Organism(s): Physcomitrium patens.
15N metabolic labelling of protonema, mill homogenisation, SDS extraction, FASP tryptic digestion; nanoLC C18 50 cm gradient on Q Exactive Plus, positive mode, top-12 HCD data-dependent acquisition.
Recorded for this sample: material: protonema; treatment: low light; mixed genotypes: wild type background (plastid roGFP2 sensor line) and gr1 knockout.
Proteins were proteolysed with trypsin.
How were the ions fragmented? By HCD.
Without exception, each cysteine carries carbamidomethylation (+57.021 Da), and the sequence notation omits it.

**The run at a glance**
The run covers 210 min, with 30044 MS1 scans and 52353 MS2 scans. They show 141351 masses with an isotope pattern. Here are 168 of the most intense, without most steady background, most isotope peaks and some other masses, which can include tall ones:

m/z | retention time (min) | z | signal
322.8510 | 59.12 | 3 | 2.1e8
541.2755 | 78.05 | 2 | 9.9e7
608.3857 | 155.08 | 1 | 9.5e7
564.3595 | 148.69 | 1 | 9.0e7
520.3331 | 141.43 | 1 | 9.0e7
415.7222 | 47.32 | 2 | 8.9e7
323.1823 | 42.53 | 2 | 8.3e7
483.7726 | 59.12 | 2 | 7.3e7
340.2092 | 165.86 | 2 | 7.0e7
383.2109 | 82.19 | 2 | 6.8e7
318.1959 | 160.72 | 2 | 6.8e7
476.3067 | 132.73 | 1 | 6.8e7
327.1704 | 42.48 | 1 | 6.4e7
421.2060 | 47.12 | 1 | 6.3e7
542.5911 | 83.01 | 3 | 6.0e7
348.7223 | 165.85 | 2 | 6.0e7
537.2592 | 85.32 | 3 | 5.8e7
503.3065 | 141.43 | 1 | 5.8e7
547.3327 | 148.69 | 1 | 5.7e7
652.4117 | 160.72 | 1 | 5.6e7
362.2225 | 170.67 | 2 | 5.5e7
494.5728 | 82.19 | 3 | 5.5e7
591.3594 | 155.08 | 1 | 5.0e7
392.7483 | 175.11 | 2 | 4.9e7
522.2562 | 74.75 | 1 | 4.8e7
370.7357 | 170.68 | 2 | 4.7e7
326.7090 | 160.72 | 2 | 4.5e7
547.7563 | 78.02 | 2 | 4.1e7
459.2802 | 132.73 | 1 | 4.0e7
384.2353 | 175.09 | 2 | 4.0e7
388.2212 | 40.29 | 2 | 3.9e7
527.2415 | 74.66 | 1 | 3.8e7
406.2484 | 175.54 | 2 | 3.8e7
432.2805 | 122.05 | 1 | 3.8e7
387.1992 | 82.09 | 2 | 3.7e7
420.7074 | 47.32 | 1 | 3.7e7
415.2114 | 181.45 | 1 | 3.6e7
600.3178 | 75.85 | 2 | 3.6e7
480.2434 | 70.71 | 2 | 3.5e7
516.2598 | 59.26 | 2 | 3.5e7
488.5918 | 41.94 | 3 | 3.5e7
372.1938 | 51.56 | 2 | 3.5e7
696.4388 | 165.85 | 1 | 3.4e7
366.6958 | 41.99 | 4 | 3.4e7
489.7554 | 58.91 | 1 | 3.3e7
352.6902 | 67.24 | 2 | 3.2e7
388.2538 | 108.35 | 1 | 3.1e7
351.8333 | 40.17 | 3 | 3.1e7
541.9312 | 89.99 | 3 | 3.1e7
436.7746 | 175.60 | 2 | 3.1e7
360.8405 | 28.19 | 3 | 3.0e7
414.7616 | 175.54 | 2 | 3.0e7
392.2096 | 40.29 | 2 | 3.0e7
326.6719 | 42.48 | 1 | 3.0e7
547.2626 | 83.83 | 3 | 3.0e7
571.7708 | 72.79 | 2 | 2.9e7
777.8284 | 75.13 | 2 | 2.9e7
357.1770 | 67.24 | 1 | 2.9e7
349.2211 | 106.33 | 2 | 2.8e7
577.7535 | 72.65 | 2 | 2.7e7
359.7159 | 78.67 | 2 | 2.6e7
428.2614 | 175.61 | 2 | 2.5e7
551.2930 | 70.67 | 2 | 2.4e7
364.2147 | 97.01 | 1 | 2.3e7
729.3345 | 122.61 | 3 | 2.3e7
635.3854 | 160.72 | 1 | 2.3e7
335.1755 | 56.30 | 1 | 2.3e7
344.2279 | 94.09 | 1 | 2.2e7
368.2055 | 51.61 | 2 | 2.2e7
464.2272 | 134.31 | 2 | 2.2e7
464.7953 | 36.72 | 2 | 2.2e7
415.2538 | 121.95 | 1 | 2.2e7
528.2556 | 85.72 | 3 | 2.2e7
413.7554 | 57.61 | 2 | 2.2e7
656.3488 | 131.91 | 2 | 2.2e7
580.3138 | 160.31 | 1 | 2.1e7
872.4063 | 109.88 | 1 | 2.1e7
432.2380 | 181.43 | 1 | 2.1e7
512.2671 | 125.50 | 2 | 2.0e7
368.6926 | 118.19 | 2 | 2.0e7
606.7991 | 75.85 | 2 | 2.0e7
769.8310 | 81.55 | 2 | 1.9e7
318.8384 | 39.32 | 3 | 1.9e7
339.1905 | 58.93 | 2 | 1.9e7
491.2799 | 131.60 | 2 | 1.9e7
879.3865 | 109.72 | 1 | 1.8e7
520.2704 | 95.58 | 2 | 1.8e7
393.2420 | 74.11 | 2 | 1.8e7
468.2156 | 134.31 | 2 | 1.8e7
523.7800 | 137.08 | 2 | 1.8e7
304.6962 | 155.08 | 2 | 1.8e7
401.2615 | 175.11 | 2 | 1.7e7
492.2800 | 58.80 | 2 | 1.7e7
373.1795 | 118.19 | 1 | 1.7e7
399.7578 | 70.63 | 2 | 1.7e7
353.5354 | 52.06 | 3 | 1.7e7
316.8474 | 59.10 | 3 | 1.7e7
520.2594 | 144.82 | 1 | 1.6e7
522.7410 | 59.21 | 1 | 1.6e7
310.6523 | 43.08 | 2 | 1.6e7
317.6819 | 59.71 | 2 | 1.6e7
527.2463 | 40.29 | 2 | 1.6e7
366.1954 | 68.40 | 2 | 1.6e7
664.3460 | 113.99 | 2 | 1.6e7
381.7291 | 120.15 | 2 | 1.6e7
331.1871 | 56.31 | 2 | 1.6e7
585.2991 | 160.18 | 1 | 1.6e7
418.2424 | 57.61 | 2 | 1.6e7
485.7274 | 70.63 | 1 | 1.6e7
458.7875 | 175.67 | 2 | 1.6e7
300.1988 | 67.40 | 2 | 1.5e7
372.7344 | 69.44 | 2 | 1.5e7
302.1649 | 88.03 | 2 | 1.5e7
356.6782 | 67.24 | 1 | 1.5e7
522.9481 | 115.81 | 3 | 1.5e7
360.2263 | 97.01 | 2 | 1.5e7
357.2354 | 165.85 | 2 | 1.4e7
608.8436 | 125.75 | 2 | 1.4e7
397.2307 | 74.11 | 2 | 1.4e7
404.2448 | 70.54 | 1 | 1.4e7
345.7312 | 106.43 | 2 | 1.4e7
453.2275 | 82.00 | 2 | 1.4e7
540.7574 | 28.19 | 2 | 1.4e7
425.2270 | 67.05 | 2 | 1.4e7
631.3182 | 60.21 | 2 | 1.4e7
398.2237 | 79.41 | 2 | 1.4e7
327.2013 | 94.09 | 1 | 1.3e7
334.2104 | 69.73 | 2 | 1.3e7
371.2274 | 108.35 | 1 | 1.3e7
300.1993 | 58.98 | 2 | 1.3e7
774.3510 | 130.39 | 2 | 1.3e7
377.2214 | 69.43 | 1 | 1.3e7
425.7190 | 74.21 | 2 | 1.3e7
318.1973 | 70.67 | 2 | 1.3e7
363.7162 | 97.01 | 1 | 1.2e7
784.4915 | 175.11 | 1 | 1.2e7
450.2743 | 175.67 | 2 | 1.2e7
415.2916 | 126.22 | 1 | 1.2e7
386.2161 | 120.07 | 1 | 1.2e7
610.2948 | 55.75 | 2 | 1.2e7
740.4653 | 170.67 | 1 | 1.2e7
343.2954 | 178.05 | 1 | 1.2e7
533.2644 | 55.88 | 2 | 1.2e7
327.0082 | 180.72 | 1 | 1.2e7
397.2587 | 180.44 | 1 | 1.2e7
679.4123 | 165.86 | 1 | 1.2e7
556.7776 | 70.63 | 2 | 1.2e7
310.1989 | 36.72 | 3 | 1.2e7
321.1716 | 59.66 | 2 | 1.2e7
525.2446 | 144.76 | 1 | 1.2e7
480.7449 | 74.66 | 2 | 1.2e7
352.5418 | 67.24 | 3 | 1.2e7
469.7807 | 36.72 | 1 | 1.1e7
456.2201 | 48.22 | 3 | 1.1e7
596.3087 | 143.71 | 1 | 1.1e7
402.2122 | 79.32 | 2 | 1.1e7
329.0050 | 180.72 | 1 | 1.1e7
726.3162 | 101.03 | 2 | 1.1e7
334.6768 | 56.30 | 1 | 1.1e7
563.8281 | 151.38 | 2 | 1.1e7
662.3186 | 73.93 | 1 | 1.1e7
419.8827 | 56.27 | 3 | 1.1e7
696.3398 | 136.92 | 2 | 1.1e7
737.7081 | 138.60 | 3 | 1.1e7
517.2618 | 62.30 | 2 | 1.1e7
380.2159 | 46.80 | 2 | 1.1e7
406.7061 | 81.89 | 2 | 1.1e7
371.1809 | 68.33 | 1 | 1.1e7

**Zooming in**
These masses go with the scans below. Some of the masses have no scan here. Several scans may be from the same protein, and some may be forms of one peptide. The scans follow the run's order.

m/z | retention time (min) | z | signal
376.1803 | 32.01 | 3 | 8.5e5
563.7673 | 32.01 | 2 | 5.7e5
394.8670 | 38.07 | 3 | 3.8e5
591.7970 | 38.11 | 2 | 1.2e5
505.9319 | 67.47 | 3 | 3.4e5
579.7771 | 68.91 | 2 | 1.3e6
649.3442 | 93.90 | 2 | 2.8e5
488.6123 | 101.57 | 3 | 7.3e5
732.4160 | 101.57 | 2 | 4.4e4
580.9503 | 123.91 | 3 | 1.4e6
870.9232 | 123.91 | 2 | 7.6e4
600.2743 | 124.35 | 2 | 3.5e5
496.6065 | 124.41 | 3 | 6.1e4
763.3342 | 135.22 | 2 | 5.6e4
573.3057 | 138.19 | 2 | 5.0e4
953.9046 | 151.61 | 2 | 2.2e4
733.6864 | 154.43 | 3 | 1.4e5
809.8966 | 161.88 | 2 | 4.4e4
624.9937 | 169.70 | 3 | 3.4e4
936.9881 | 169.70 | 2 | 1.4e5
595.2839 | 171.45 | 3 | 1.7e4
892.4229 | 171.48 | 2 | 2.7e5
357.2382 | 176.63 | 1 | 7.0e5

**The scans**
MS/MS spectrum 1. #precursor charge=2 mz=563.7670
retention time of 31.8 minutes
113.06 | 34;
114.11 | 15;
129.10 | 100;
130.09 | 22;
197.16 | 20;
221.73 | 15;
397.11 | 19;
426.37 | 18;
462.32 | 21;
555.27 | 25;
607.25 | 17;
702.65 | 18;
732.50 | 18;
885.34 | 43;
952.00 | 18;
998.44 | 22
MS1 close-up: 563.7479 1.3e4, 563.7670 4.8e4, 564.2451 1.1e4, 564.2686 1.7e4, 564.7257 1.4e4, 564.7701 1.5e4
First choice: KISEEDYDK
Est. probability: 90%
Alternatives: n/a
Fragment annotation: y1-H2O = 129.10; y1-NH3 = 130.09; y7 = 885.34; y8 = 998.44

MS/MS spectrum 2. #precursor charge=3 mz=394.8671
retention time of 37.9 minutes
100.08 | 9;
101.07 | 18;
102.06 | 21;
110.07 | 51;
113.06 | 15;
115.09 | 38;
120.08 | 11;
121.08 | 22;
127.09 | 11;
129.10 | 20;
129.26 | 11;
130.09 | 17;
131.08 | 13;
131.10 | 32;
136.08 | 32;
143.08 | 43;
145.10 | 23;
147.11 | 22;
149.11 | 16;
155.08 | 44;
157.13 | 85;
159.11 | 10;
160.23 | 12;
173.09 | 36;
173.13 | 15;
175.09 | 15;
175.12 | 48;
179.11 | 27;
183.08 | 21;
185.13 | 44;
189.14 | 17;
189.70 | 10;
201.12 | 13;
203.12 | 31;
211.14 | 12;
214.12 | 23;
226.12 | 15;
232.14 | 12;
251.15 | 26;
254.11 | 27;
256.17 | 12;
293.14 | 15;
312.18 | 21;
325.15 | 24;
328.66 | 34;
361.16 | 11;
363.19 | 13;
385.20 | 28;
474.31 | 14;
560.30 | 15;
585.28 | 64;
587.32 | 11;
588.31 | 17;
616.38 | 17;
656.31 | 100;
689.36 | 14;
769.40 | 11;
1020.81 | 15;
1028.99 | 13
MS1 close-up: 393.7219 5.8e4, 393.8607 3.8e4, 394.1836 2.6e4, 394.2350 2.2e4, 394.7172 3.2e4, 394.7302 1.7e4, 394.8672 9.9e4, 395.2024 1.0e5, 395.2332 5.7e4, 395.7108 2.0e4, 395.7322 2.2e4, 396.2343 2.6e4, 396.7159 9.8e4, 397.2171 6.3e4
First choice: EAAAALAGSEHR
Est. probability: 90%
Alternatives: n/a
Fragment annotation: a1 = 102.06; immonium H = 110.07; a2 = 173.09; y1 = 175.12; b2-H2O = 183.08; int(AAA) = 214.12; b3-H2O = 254.11; int(AAL) = 256.17; y5²⁺ = 293.14; y2 = 312.18; b4-H2O = 325.15; y6²⁺ = 328.66; y7²⁺ = 385.20; y5 = 585.28; y6 = 656.31; y7 = 769.40

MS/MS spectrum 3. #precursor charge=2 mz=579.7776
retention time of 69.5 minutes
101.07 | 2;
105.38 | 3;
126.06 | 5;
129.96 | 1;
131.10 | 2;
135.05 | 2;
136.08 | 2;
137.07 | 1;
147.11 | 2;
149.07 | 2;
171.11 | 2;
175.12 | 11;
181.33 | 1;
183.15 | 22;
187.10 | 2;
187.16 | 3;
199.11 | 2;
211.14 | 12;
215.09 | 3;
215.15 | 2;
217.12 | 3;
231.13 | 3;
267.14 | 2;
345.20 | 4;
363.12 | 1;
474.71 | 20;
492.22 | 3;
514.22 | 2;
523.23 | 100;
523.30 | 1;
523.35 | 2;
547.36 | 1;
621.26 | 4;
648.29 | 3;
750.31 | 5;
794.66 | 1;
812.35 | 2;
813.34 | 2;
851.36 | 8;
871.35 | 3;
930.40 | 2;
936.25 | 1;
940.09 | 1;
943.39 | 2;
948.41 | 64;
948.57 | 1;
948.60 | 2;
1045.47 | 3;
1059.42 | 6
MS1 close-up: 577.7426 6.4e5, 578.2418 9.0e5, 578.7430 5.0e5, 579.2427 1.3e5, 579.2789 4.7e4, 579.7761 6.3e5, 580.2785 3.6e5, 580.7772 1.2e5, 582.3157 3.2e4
First choice: IPPTEEMADR
Est. probability: 99%
Alternatives: n/a
Fragment annotation: int(PT-CO) = 171.11; y1 = 175.12; a2 = 183.15; int(PT) = 199.11; b2 = 211.14; y8²⁺ = 474.71; y4 = 492.22; y9-H2O²⁺ = 514.22; y9²⁺ = 523.23; y5 = 621.26; y6 = 750.31; y7 = 851.36; y8-H2O = 930.40; y8 = 948.41; y9 = 1045.47

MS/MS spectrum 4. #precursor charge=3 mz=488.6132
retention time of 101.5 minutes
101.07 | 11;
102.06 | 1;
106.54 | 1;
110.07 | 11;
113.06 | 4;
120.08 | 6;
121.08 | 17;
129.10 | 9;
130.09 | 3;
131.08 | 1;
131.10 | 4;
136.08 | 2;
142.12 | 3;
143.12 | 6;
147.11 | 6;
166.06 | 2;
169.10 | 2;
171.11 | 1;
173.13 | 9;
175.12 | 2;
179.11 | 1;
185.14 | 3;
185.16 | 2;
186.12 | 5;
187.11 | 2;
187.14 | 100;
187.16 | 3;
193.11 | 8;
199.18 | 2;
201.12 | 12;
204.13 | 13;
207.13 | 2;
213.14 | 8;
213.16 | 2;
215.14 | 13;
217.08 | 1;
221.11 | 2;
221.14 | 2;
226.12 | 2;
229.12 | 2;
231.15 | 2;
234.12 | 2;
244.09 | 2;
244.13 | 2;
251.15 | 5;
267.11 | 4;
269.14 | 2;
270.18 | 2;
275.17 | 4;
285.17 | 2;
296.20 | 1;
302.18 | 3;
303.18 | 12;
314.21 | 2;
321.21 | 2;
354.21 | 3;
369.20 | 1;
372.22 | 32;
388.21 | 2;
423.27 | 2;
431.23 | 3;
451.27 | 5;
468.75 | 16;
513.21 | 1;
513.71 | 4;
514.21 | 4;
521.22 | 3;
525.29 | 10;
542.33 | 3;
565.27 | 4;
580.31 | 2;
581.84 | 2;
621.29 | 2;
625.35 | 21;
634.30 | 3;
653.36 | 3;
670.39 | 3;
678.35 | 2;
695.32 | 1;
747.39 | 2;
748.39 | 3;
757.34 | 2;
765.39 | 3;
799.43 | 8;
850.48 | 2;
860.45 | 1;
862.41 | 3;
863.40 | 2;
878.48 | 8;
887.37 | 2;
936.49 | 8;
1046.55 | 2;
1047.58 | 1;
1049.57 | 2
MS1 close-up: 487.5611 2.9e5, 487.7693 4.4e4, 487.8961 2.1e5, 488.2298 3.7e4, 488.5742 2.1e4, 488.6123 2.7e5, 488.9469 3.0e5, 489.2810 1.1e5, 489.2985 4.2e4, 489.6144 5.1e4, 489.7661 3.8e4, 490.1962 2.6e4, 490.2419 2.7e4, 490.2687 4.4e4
First choice: TLSIIHEQGLPAGK
Est. probability: 99%
Alternatives: n/a
Fragment annotation: immonium Q = 101.07; immonium E = 102.06; immonium H = 110.07; y1-H2O = 129.10; y1-NH3 = 130.09; int(GL-CO) = 143.12; y1 = 147.11; int(PA) = 169.10; int(GL) = 171.11; int(LS-CO) = 173.13; y2-H2O = 186.12; y2-NH3 = 187.11; a2 = 187.14; int(LS) = 201.12; y2 = 204.13; b2 = 215.14; int(PAG) = 226.12; int(IH) = 251.15; int(HE) = 267.11; y3 = 275.17; int(LSI-H2O) = 296.20; int(LSI) = 314.21; y4-H2O = 354.21; y4 = 372.22; int(SIIH) = 451.27; y9²⁺ = 468.75; y10²⁺ = 525.29; y6 = 542.33; y11²⁺ = 581.84; y12²⁺ = 625.35; y7-NH3 = 653.36; y7 = 670.39; y8 = 799.43; y9 = 936.49; y10 = 1049.57
Likely co-fragmented peptide: LDILDDGSK/2 at m/z 488.25, with b2 = 229.12; y5 = 521.22; y6 = 634.30; y7 = 747.39; y8 = 862.41

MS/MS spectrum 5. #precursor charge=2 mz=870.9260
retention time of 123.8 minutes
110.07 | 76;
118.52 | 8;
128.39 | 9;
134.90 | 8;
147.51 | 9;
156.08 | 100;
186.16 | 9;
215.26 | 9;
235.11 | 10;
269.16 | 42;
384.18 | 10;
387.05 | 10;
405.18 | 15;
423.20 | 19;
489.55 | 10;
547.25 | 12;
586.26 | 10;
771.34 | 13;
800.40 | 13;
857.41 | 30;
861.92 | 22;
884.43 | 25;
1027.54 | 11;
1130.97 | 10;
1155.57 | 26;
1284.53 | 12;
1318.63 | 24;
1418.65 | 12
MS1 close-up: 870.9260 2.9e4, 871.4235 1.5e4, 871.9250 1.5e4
First choice: EGVHYGAGIGPGVYDIH
Est. probability: 99%
Alternatives: n/a
Fragment annotation: immonium H = 110.07; y1 = 156.08; y2 = 269.16; y3 = 384.18; b4-H2O = 405.18; b4 = 423.20; y4 = 547.25; b5 = 586.26; b8 = 771.34; y7 = 800.40; y8 = 857.41; p-H2O²⁺ = 861.92; b9 = 884.43; y10 = 1027.54; y12 = 1155.57; y13 = 1318.63

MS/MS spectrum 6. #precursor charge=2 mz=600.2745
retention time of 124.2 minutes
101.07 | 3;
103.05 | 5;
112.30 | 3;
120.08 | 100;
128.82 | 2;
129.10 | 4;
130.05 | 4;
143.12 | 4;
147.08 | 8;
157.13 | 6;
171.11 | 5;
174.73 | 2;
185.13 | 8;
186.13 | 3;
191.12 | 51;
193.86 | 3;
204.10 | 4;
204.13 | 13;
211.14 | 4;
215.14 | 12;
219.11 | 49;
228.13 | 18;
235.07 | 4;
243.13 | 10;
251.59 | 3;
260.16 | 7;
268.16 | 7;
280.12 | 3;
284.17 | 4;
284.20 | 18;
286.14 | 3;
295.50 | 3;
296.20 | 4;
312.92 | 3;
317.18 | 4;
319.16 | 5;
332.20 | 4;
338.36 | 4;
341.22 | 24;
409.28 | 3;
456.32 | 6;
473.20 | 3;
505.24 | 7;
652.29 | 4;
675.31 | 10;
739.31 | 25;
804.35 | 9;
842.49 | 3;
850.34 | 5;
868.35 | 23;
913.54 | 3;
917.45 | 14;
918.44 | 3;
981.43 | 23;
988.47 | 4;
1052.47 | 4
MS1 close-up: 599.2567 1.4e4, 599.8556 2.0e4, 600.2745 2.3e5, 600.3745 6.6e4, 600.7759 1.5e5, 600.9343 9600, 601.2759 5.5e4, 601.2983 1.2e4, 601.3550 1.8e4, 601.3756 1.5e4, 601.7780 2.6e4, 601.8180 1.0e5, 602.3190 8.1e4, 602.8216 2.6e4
First choice: FALESM[Oxidation]WDGK
Est. probability: 99%
Alternatives: n/a
Fragment annotation: immonium F = 120.08; y1-H2O = 129.10; int(AL-CO) = 157.13; int(AL) = 185.13; y2-H2O = 186.13; a2 = 191.12; y2 = 204.13; int(LE-CO) = 215.14; b2 = 219.11; int(SM[Oxidation]) = 235.07; int(LE) = 243.13; y3 = 319.16; b3 = 332.20; y4 = 505.24; y6-CH4SO = 675.31; y6 = 739.31; y7-CH4SO = 804.35; y7-H2O = 850.34; y7 = 868.35; y8 = 981.43; y9 = 1052.47

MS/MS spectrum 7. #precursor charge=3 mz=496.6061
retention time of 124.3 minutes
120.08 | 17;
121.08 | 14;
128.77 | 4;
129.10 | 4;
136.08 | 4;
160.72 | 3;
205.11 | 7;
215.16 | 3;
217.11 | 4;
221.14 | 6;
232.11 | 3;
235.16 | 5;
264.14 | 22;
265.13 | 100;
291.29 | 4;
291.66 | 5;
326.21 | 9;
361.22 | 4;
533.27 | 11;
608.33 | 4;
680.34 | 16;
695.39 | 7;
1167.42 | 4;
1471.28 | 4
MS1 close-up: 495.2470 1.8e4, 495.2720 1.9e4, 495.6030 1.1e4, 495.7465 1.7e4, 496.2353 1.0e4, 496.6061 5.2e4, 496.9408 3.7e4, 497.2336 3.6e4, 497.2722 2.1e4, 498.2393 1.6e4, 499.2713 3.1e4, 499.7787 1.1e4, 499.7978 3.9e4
First choice: CVKPPIIFGDVSR
Est. probability: 90%
Alternatives: n/a
Fragment annotation: immonium F = 120.08; a2 = 232.11; b5²⁺ = 291.66; y3 = 361.22; y5 = 533.27; y6 = 680.34; b6 = 695.39

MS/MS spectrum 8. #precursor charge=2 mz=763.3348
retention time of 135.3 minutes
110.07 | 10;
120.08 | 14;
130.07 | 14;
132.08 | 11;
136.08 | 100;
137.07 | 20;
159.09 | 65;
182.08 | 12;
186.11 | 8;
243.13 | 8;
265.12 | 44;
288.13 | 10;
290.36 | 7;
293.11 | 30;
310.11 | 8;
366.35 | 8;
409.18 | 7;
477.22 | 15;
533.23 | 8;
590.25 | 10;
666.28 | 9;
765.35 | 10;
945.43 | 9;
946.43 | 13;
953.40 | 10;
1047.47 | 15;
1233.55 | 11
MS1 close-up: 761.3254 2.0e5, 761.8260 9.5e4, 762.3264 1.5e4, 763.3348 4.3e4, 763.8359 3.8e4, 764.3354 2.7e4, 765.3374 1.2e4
First choice: YEWTGGEIGHDVY
Est. probability: 99%
Alternatives: n/a
Fragment annotation: immonium H = 110.07; immonium Y = 136.08; immonium W = 159.09; y1 = 182.08; int(EI) = 243.13; a2 = 265.12; int(WT) = 288.13; b2 = 293.11; int(GHD) = 310.11; y4 = 533.23; y5 = 590.25; y9 = 946.43; y10 = 1047.47; y11 = 1233.55

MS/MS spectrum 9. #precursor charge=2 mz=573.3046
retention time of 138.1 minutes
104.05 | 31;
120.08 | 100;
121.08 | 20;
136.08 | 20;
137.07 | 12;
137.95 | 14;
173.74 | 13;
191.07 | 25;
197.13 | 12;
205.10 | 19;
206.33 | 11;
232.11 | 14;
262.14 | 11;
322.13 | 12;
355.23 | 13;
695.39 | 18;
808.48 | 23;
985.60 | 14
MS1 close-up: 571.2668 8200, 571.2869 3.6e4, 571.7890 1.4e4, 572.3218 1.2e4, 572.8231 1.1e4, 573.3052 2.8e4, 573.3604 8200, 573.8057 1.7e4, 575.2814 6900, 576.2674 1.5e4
First choice: CVKPPIIFGD
Est. probability: 80%
Alternatives: n/a
Fragment annotation: immonium F = 120.08; y2 = 191.07; int(FG) = 205.10; a2 = 232.11; b6 = 695.39; b7 = 808.48

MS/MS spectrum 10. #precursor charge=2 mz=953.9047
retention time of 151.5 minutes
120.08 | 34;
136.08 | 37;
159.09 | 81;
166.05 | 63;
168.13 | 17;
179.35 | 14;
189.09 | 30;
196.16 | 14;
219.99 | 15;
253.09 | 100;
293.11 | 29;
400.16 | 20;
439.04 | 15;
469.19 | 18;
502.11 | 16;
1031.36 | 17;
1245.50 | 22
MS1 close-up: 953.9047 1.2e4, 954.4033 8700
First choice: YEWTGGEIGHDVYFSM[Oxidation]
Est. probability: 90%
Alternatives: n/a
Fragment annotation: immonium F = 120.08; immonium Y = 136.08; immonium W = 159.09; y1 = 166.05; y2-CH4SO = 189.09; y2 = 253.09; b2 = 293.11; y3 = 400.16

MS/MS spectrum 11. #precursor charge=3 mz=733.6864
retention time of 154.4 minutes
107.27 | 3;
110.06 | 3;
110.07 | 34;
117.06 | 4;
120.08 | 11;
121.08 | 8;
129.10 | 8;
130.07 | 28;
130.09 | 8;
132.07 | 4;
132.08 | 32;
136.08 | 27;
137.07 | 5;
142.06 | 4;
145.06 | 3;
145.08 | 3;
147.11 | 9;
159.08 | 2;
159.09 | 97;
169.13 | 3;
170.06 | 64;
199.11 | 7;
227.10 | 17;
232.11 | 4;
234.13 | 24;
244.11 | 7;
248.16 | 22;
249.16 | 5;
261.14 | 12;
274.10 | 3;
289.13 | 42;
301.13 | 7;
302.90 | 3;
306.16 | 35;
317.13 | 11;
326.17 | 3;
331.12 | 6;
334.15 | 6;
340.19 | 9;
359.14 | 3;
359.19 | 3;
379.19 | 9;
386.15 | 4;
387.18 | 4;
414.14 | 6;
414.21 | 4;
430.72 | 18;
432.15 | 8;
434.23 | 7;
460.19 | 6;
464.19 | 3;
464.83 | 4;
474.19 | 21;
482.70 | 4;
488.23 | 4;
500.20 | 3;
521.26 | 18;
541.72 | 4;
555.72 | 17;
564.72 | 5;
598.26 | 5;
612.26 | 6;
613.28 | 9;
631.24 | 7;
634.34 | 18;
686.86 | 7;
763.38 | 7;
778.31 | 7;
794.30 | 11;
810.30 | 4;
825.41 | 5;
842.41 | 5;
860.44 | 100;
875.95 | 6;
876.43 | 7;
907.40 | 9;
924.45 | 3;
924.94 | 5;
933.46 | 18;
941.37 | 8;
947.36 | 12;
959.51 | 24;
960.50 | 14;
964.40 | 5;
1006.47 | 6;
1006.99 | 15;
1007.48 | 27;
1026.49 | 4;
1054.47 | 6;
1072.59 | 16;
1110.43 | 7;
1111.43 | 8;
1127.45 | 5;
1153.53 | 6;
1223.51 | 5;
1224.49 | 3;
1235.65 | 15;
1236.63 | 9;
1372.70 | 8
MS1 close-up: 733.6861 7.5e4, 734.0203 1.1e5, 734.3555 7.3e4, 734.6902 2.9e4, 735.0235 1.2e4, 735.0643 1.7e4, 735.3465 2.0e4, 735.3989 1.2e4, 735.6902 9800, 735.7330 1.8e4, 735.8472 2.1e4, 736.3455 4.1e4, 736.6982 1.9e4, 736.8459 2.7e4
First choice: WFDTNYHYIVPELSGETK
Est. probability: 99%
Alternatives: n/a
Fragment annotation: immonium H = 110.07; immonium F = 120.08; y1-H2O = 129.10; y1-NH3 = 130.09; immonium Y = 136.08; int(SG) = 145.06; y1 = 147.11; immonium W = 159.09; int(PE-CO) = 199.11; int(PE) = 227.10; y2 = 248.16; int(SGE) = 274.10; int(YH) = 301.13; a2 = 306.16; int(DTN) = 331.12; b2 = 334.15; int(PEL) = 340.19; y3-H2O = 359.19; int(HYI) = 414.21; y8²⁺ = 430.72; y4 = 434.23; b7-NH3²⁺ = 474.19; b7²⁺ = 482.70; y5 = 521.26; b8-NH3²⁺ = 555.72; b9-NH3²⁺ = 612.26; int(PELSGE) = 613.28; y6 = 634.34; y12²⁺ = 686.86; y7 = 763.38; b6-NH3 = 810.30; y14²⁺ = 825.41; y8-H2O = 842.41; y8 = 860.44; y15²⁺ = 875.95; y16-H2O²⁺ = 924.45; y16-NH3²⁺ = 924.94; y16²⁺ = 933.46; b7-NH3 = 947.36; y9 = 959.51; b7 = 964.40; y17²⁺ = 1006.99; y17²⁺ iso1 = 1007.48; y10 = 1072.59; b8-NH3 = 1110.43; b8-NH3 iso1 = 1111.43; b8 = 1127.45; b9-NH3 = 1223.51; y11 = 1235.65; y12 = 1372.70

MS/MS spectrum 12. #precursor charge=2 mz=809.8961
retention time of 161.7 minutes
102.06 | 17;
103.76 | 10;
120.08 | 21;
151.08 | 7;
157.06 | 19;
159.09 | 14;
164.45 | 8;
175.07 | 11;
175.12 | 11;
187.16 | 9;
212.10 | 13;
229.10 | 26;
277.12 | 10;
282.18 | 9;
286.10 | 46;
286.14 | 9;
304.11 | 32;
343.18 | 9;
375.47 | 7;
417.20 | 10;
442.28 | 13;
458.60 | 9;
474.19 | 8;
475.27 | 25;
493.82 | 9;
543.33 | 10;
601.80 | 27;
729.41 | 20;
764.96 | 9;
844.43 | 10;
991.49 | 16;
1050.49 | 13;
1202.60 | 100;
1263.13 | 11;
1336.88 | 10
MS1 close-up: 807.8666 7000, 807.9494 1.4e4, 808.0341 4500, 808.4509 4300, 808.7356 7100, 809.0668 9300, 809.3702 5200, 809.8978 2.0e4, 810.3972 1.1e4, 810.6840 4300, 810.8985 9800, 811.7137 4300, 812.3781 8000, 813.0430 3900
First choice: SSELPNFDWTGPLR
Est. probability: 99%
Alternatives: n/a
Fragment annotation: immonium E = 102.06; immonium F = 120.08; b2-H2O = 157.06; immonium W = 159.09; b2 = 175.07; y1 = 175.12; int(PN) = 212.10; b3-H2O = 286.10; b3 = 304.11; b4 = 417.20; y4 = 442.28; y5 = 543.33; y10²⁺ = 601.80; y6 = 729.41; y7 = 844.43; y8 = 991.49; y10 = 1202.60

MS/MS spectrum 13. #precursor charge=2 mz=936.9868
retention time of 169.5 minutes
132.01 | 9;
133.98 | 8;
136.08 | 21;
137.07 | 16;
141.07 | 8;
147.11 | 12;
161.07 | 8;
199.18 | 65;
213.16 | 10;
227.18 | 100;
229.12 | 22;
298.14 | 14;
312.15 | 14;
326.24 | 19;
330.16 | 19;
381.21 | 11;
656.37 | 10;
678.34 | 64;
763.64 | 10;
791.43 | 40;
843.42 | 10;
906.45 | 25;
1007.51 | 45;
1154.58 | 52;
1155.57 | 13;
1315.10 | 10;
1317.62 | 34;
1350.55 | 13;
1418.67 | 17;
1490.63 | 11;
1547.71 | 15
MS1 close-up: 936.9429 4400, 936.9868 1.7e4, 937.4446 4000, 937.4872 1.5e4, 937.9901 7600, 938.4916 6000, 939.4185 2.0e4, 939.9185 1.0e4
First choice: LLVETYFTDLPAEAYK
Est. probability: 99%
Alternatives: n/a
Fragment annotation: immonium Y = 136.08; y1 = 147.11; a2 = 199.18; int(LV) = 213.16; b2 = 227.18; int(VE) = 229.12; int(PAE) = 298.14; int(VET-H2O) = 312.15; b3 = 326.24; int(VET) = 330.16; y3 = 381.21; y6 = 678.34; y7 = 791.43; y8 = 906.45; y9 = 1007.51; y10 = 1154.58; y11 = 1317.62; y12 = 1418.67; y13 = 1547.71

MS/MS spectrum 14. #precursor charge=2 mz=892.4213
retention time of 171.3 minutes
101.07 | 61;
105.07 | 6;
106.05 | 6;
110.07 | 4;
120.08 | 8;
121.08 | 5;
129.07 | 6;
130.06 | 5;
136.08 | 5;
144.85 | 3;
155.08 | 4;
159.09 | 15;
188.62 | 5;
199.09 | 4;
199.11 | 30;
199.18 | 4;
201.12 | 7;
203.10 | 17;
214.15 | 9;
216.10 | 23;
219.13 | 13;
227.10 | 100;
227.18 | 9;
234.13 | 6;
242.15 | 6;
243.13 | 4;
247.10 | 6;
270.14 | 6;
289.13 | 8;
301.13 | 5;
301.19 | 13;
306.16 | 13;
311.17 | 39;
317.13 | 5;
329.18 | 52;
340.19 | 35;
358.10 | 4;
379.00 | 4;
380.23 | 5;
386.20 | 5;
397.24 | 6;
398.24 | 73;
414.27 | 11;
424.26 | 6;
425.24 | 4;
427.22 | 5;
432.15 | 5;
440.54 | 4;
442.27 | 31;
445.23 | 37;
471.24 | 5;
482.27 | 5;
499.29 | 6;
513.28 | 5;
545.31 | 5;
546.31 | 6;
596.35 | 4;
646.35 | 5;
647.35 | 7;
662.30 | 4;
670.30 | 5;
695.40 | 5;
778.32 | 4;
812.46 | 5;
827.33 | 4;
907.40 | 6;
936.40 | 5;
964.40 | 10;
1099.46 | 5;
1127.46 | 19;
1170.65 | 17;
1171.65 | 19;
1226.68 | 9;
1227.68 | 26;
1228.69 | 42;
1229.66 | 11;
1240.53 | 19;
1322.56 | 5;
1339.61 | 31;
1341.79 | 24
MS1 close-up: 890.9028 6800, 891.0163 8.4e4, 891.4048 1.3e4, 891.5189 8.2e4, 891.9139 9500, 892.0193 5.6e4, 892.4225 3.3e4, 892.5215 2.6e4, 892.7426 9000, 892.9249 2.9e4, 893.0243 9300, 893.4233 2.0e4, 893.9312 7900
Against scan 11, this peptide measures about 415.21 Da lighter. Recurring here: that scan's b7 and b8. Shifted by that mass: scan 11's y5 to 106.05 (y1 here), y6 to 219.13 (y2 here), y8 to 445.23 (y4 here).
First choice: WFDTNYHYIVPELS
Est. probability: 99%
Alternatives: n/a
Fragment annotation: y1 = 106.05; immonium H = 110.07; immonium F = 120.08; immonium Y = 136.08; immonium W = 159.09; y2-H2O = 201.12; y2 = 219.13; a2 = 306.16; y4-H2O = 427.22; y4 = 445.23; b10²⁺ = 670.30; b6 = 827.33; a7 = 936.40; b7 = 964.40; a8 = 1099.46; b8 = 1127.46; b9 = 1240.53; b10 = 1339.61

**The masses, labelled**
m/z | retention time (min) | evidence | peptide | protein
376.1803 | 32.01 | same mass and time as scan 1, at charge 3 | KISEEDYDK | 5-methyltetrahydropteroyltriglutamate--homocysteine S-methyltransferase (A9RT52)
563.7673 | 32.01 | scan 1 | KISEEDYDK | 5-methyltetrahydropteroyltriglutamate--homocysteine S-methyltransferase (A9RT52)
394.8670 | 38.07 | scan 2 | EAAAALAGSEHR | a variant or close relative of 5-methyltetrahydropteroyltriglutamate--homocysteine S-methyltransferase (A9RT52)
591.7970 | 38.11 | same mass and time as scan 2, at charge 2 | EAAAALAGSEHR | a variant or close relative of 5-methyltetrahydropteroyltriglutamate--homocysteine S-methyltransferase (A9RT52)
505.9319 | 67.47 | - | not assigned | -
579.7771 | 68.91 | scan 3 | IPPTEEMADR | 5-methyltetrahydropteroyltriglutamate--homocysteine S-methyltransferase (A9RT52)
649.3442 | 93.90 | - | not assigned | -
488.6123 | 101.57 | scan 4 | TLSIIHEQGLPAGK | 5-methyltetrahydropteroyltriglutamate--homocysteine S-methyltransferase (A9RT52)
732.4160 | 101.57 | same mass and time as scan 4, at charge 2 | TLSIIHEQGLPAGK | 5-methyltetrahydropteroyltriglutamate--homocysteine S-methyltransferase (A9RT52)
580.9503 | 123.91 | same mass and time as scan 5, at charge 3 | EGVHYGAGIGPGVYDIH | 5-methyltetrahydropteroyltriglutamate--homocysteine S-methyltransferase (A9RT52)
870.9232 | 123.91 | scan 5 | EGVHYGAGIGPGVYDIH | 5-methyltetrahydropteroyltriglutamate--homocysteine S-methyltransferase (A9RT52)
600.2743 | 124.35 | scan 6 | FALESM[Oxidation]WDGK | 5-methyltetrahydropteroyltriglutamate--homocysteine S-methyltransferase (A9RT52)
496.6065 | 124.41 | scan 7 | CVKPPIIFGDVSR | 5-methyltetrahydropteroyltriglutamate--homocysteine S-methyltransferase (A9RT52)
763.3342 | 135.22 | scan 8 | YEWTGGEIGHDVY | 5-methyltetrahydropteroyltriglutamate--homocysteine S-methyltransferase (A9RT52)
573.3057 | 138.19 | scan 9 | CVKPPIIFGD (uncertain) | 5-methyltetrahydropteroyltriglutamate--homocysteine S-methyltransferase (A9RT52), if the peptide is right
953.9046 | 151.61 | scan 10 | YEWTGGEIGHDVYFSM[Oxidation] | 5-methyltetrahydropteroyltriglutamate--homocysteine S-methyltransferase (A9RT52)
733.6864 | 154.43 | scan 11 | WFDTNYHYIVPELSGETK | a variant or close relative of 5-methyltetrahydropteroyltriglutamate--homocysteine S-methyltransferase (A9RT52)
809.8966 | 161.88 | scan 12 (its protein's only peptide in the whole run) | SSELPNFDWTGPLR | Methionine aminopeptidase (A9U3S4) (rests on one peptide)
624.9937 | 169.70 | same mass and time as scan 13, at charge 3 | LLVETYFTDLPAEAYK | a variant or close relative of 5-methyltetrahydropteroyltriglutamate--homocysteine S-methyltransferase (A9RT52)
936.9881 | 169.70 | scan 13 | LLVETYFTDLPAEAYK | a variant or close relative of 5-methyltetrahydropteroyltriglutamate--homocysteine S-methyltransferase (A9RT52)
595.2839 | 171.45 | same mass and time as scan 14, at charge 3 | WFDTNYHYIVPELS | 5-methyltetrahydropteroyltriglutamate--homocysteine S-methyltransferase (A9RT52)
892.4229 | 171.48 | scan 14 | WFDTNYHYIVPELS | 5-methyltetrahydropteroyltriglutamate--homocysteine S-methyltransferase (A9RT52)
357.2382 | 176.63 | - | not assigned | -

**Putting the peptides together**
- Scans 1, 2, 3, 4, 5, 6, 7, 8, 10, 11, 13 and 14: 12 peptides of 5-methyltetrahydropteroyltriglutamate--homocysteine S-methyltransferase (LOC112274142, A9RT52) or of its close relatives. Scan 9 may belong here too.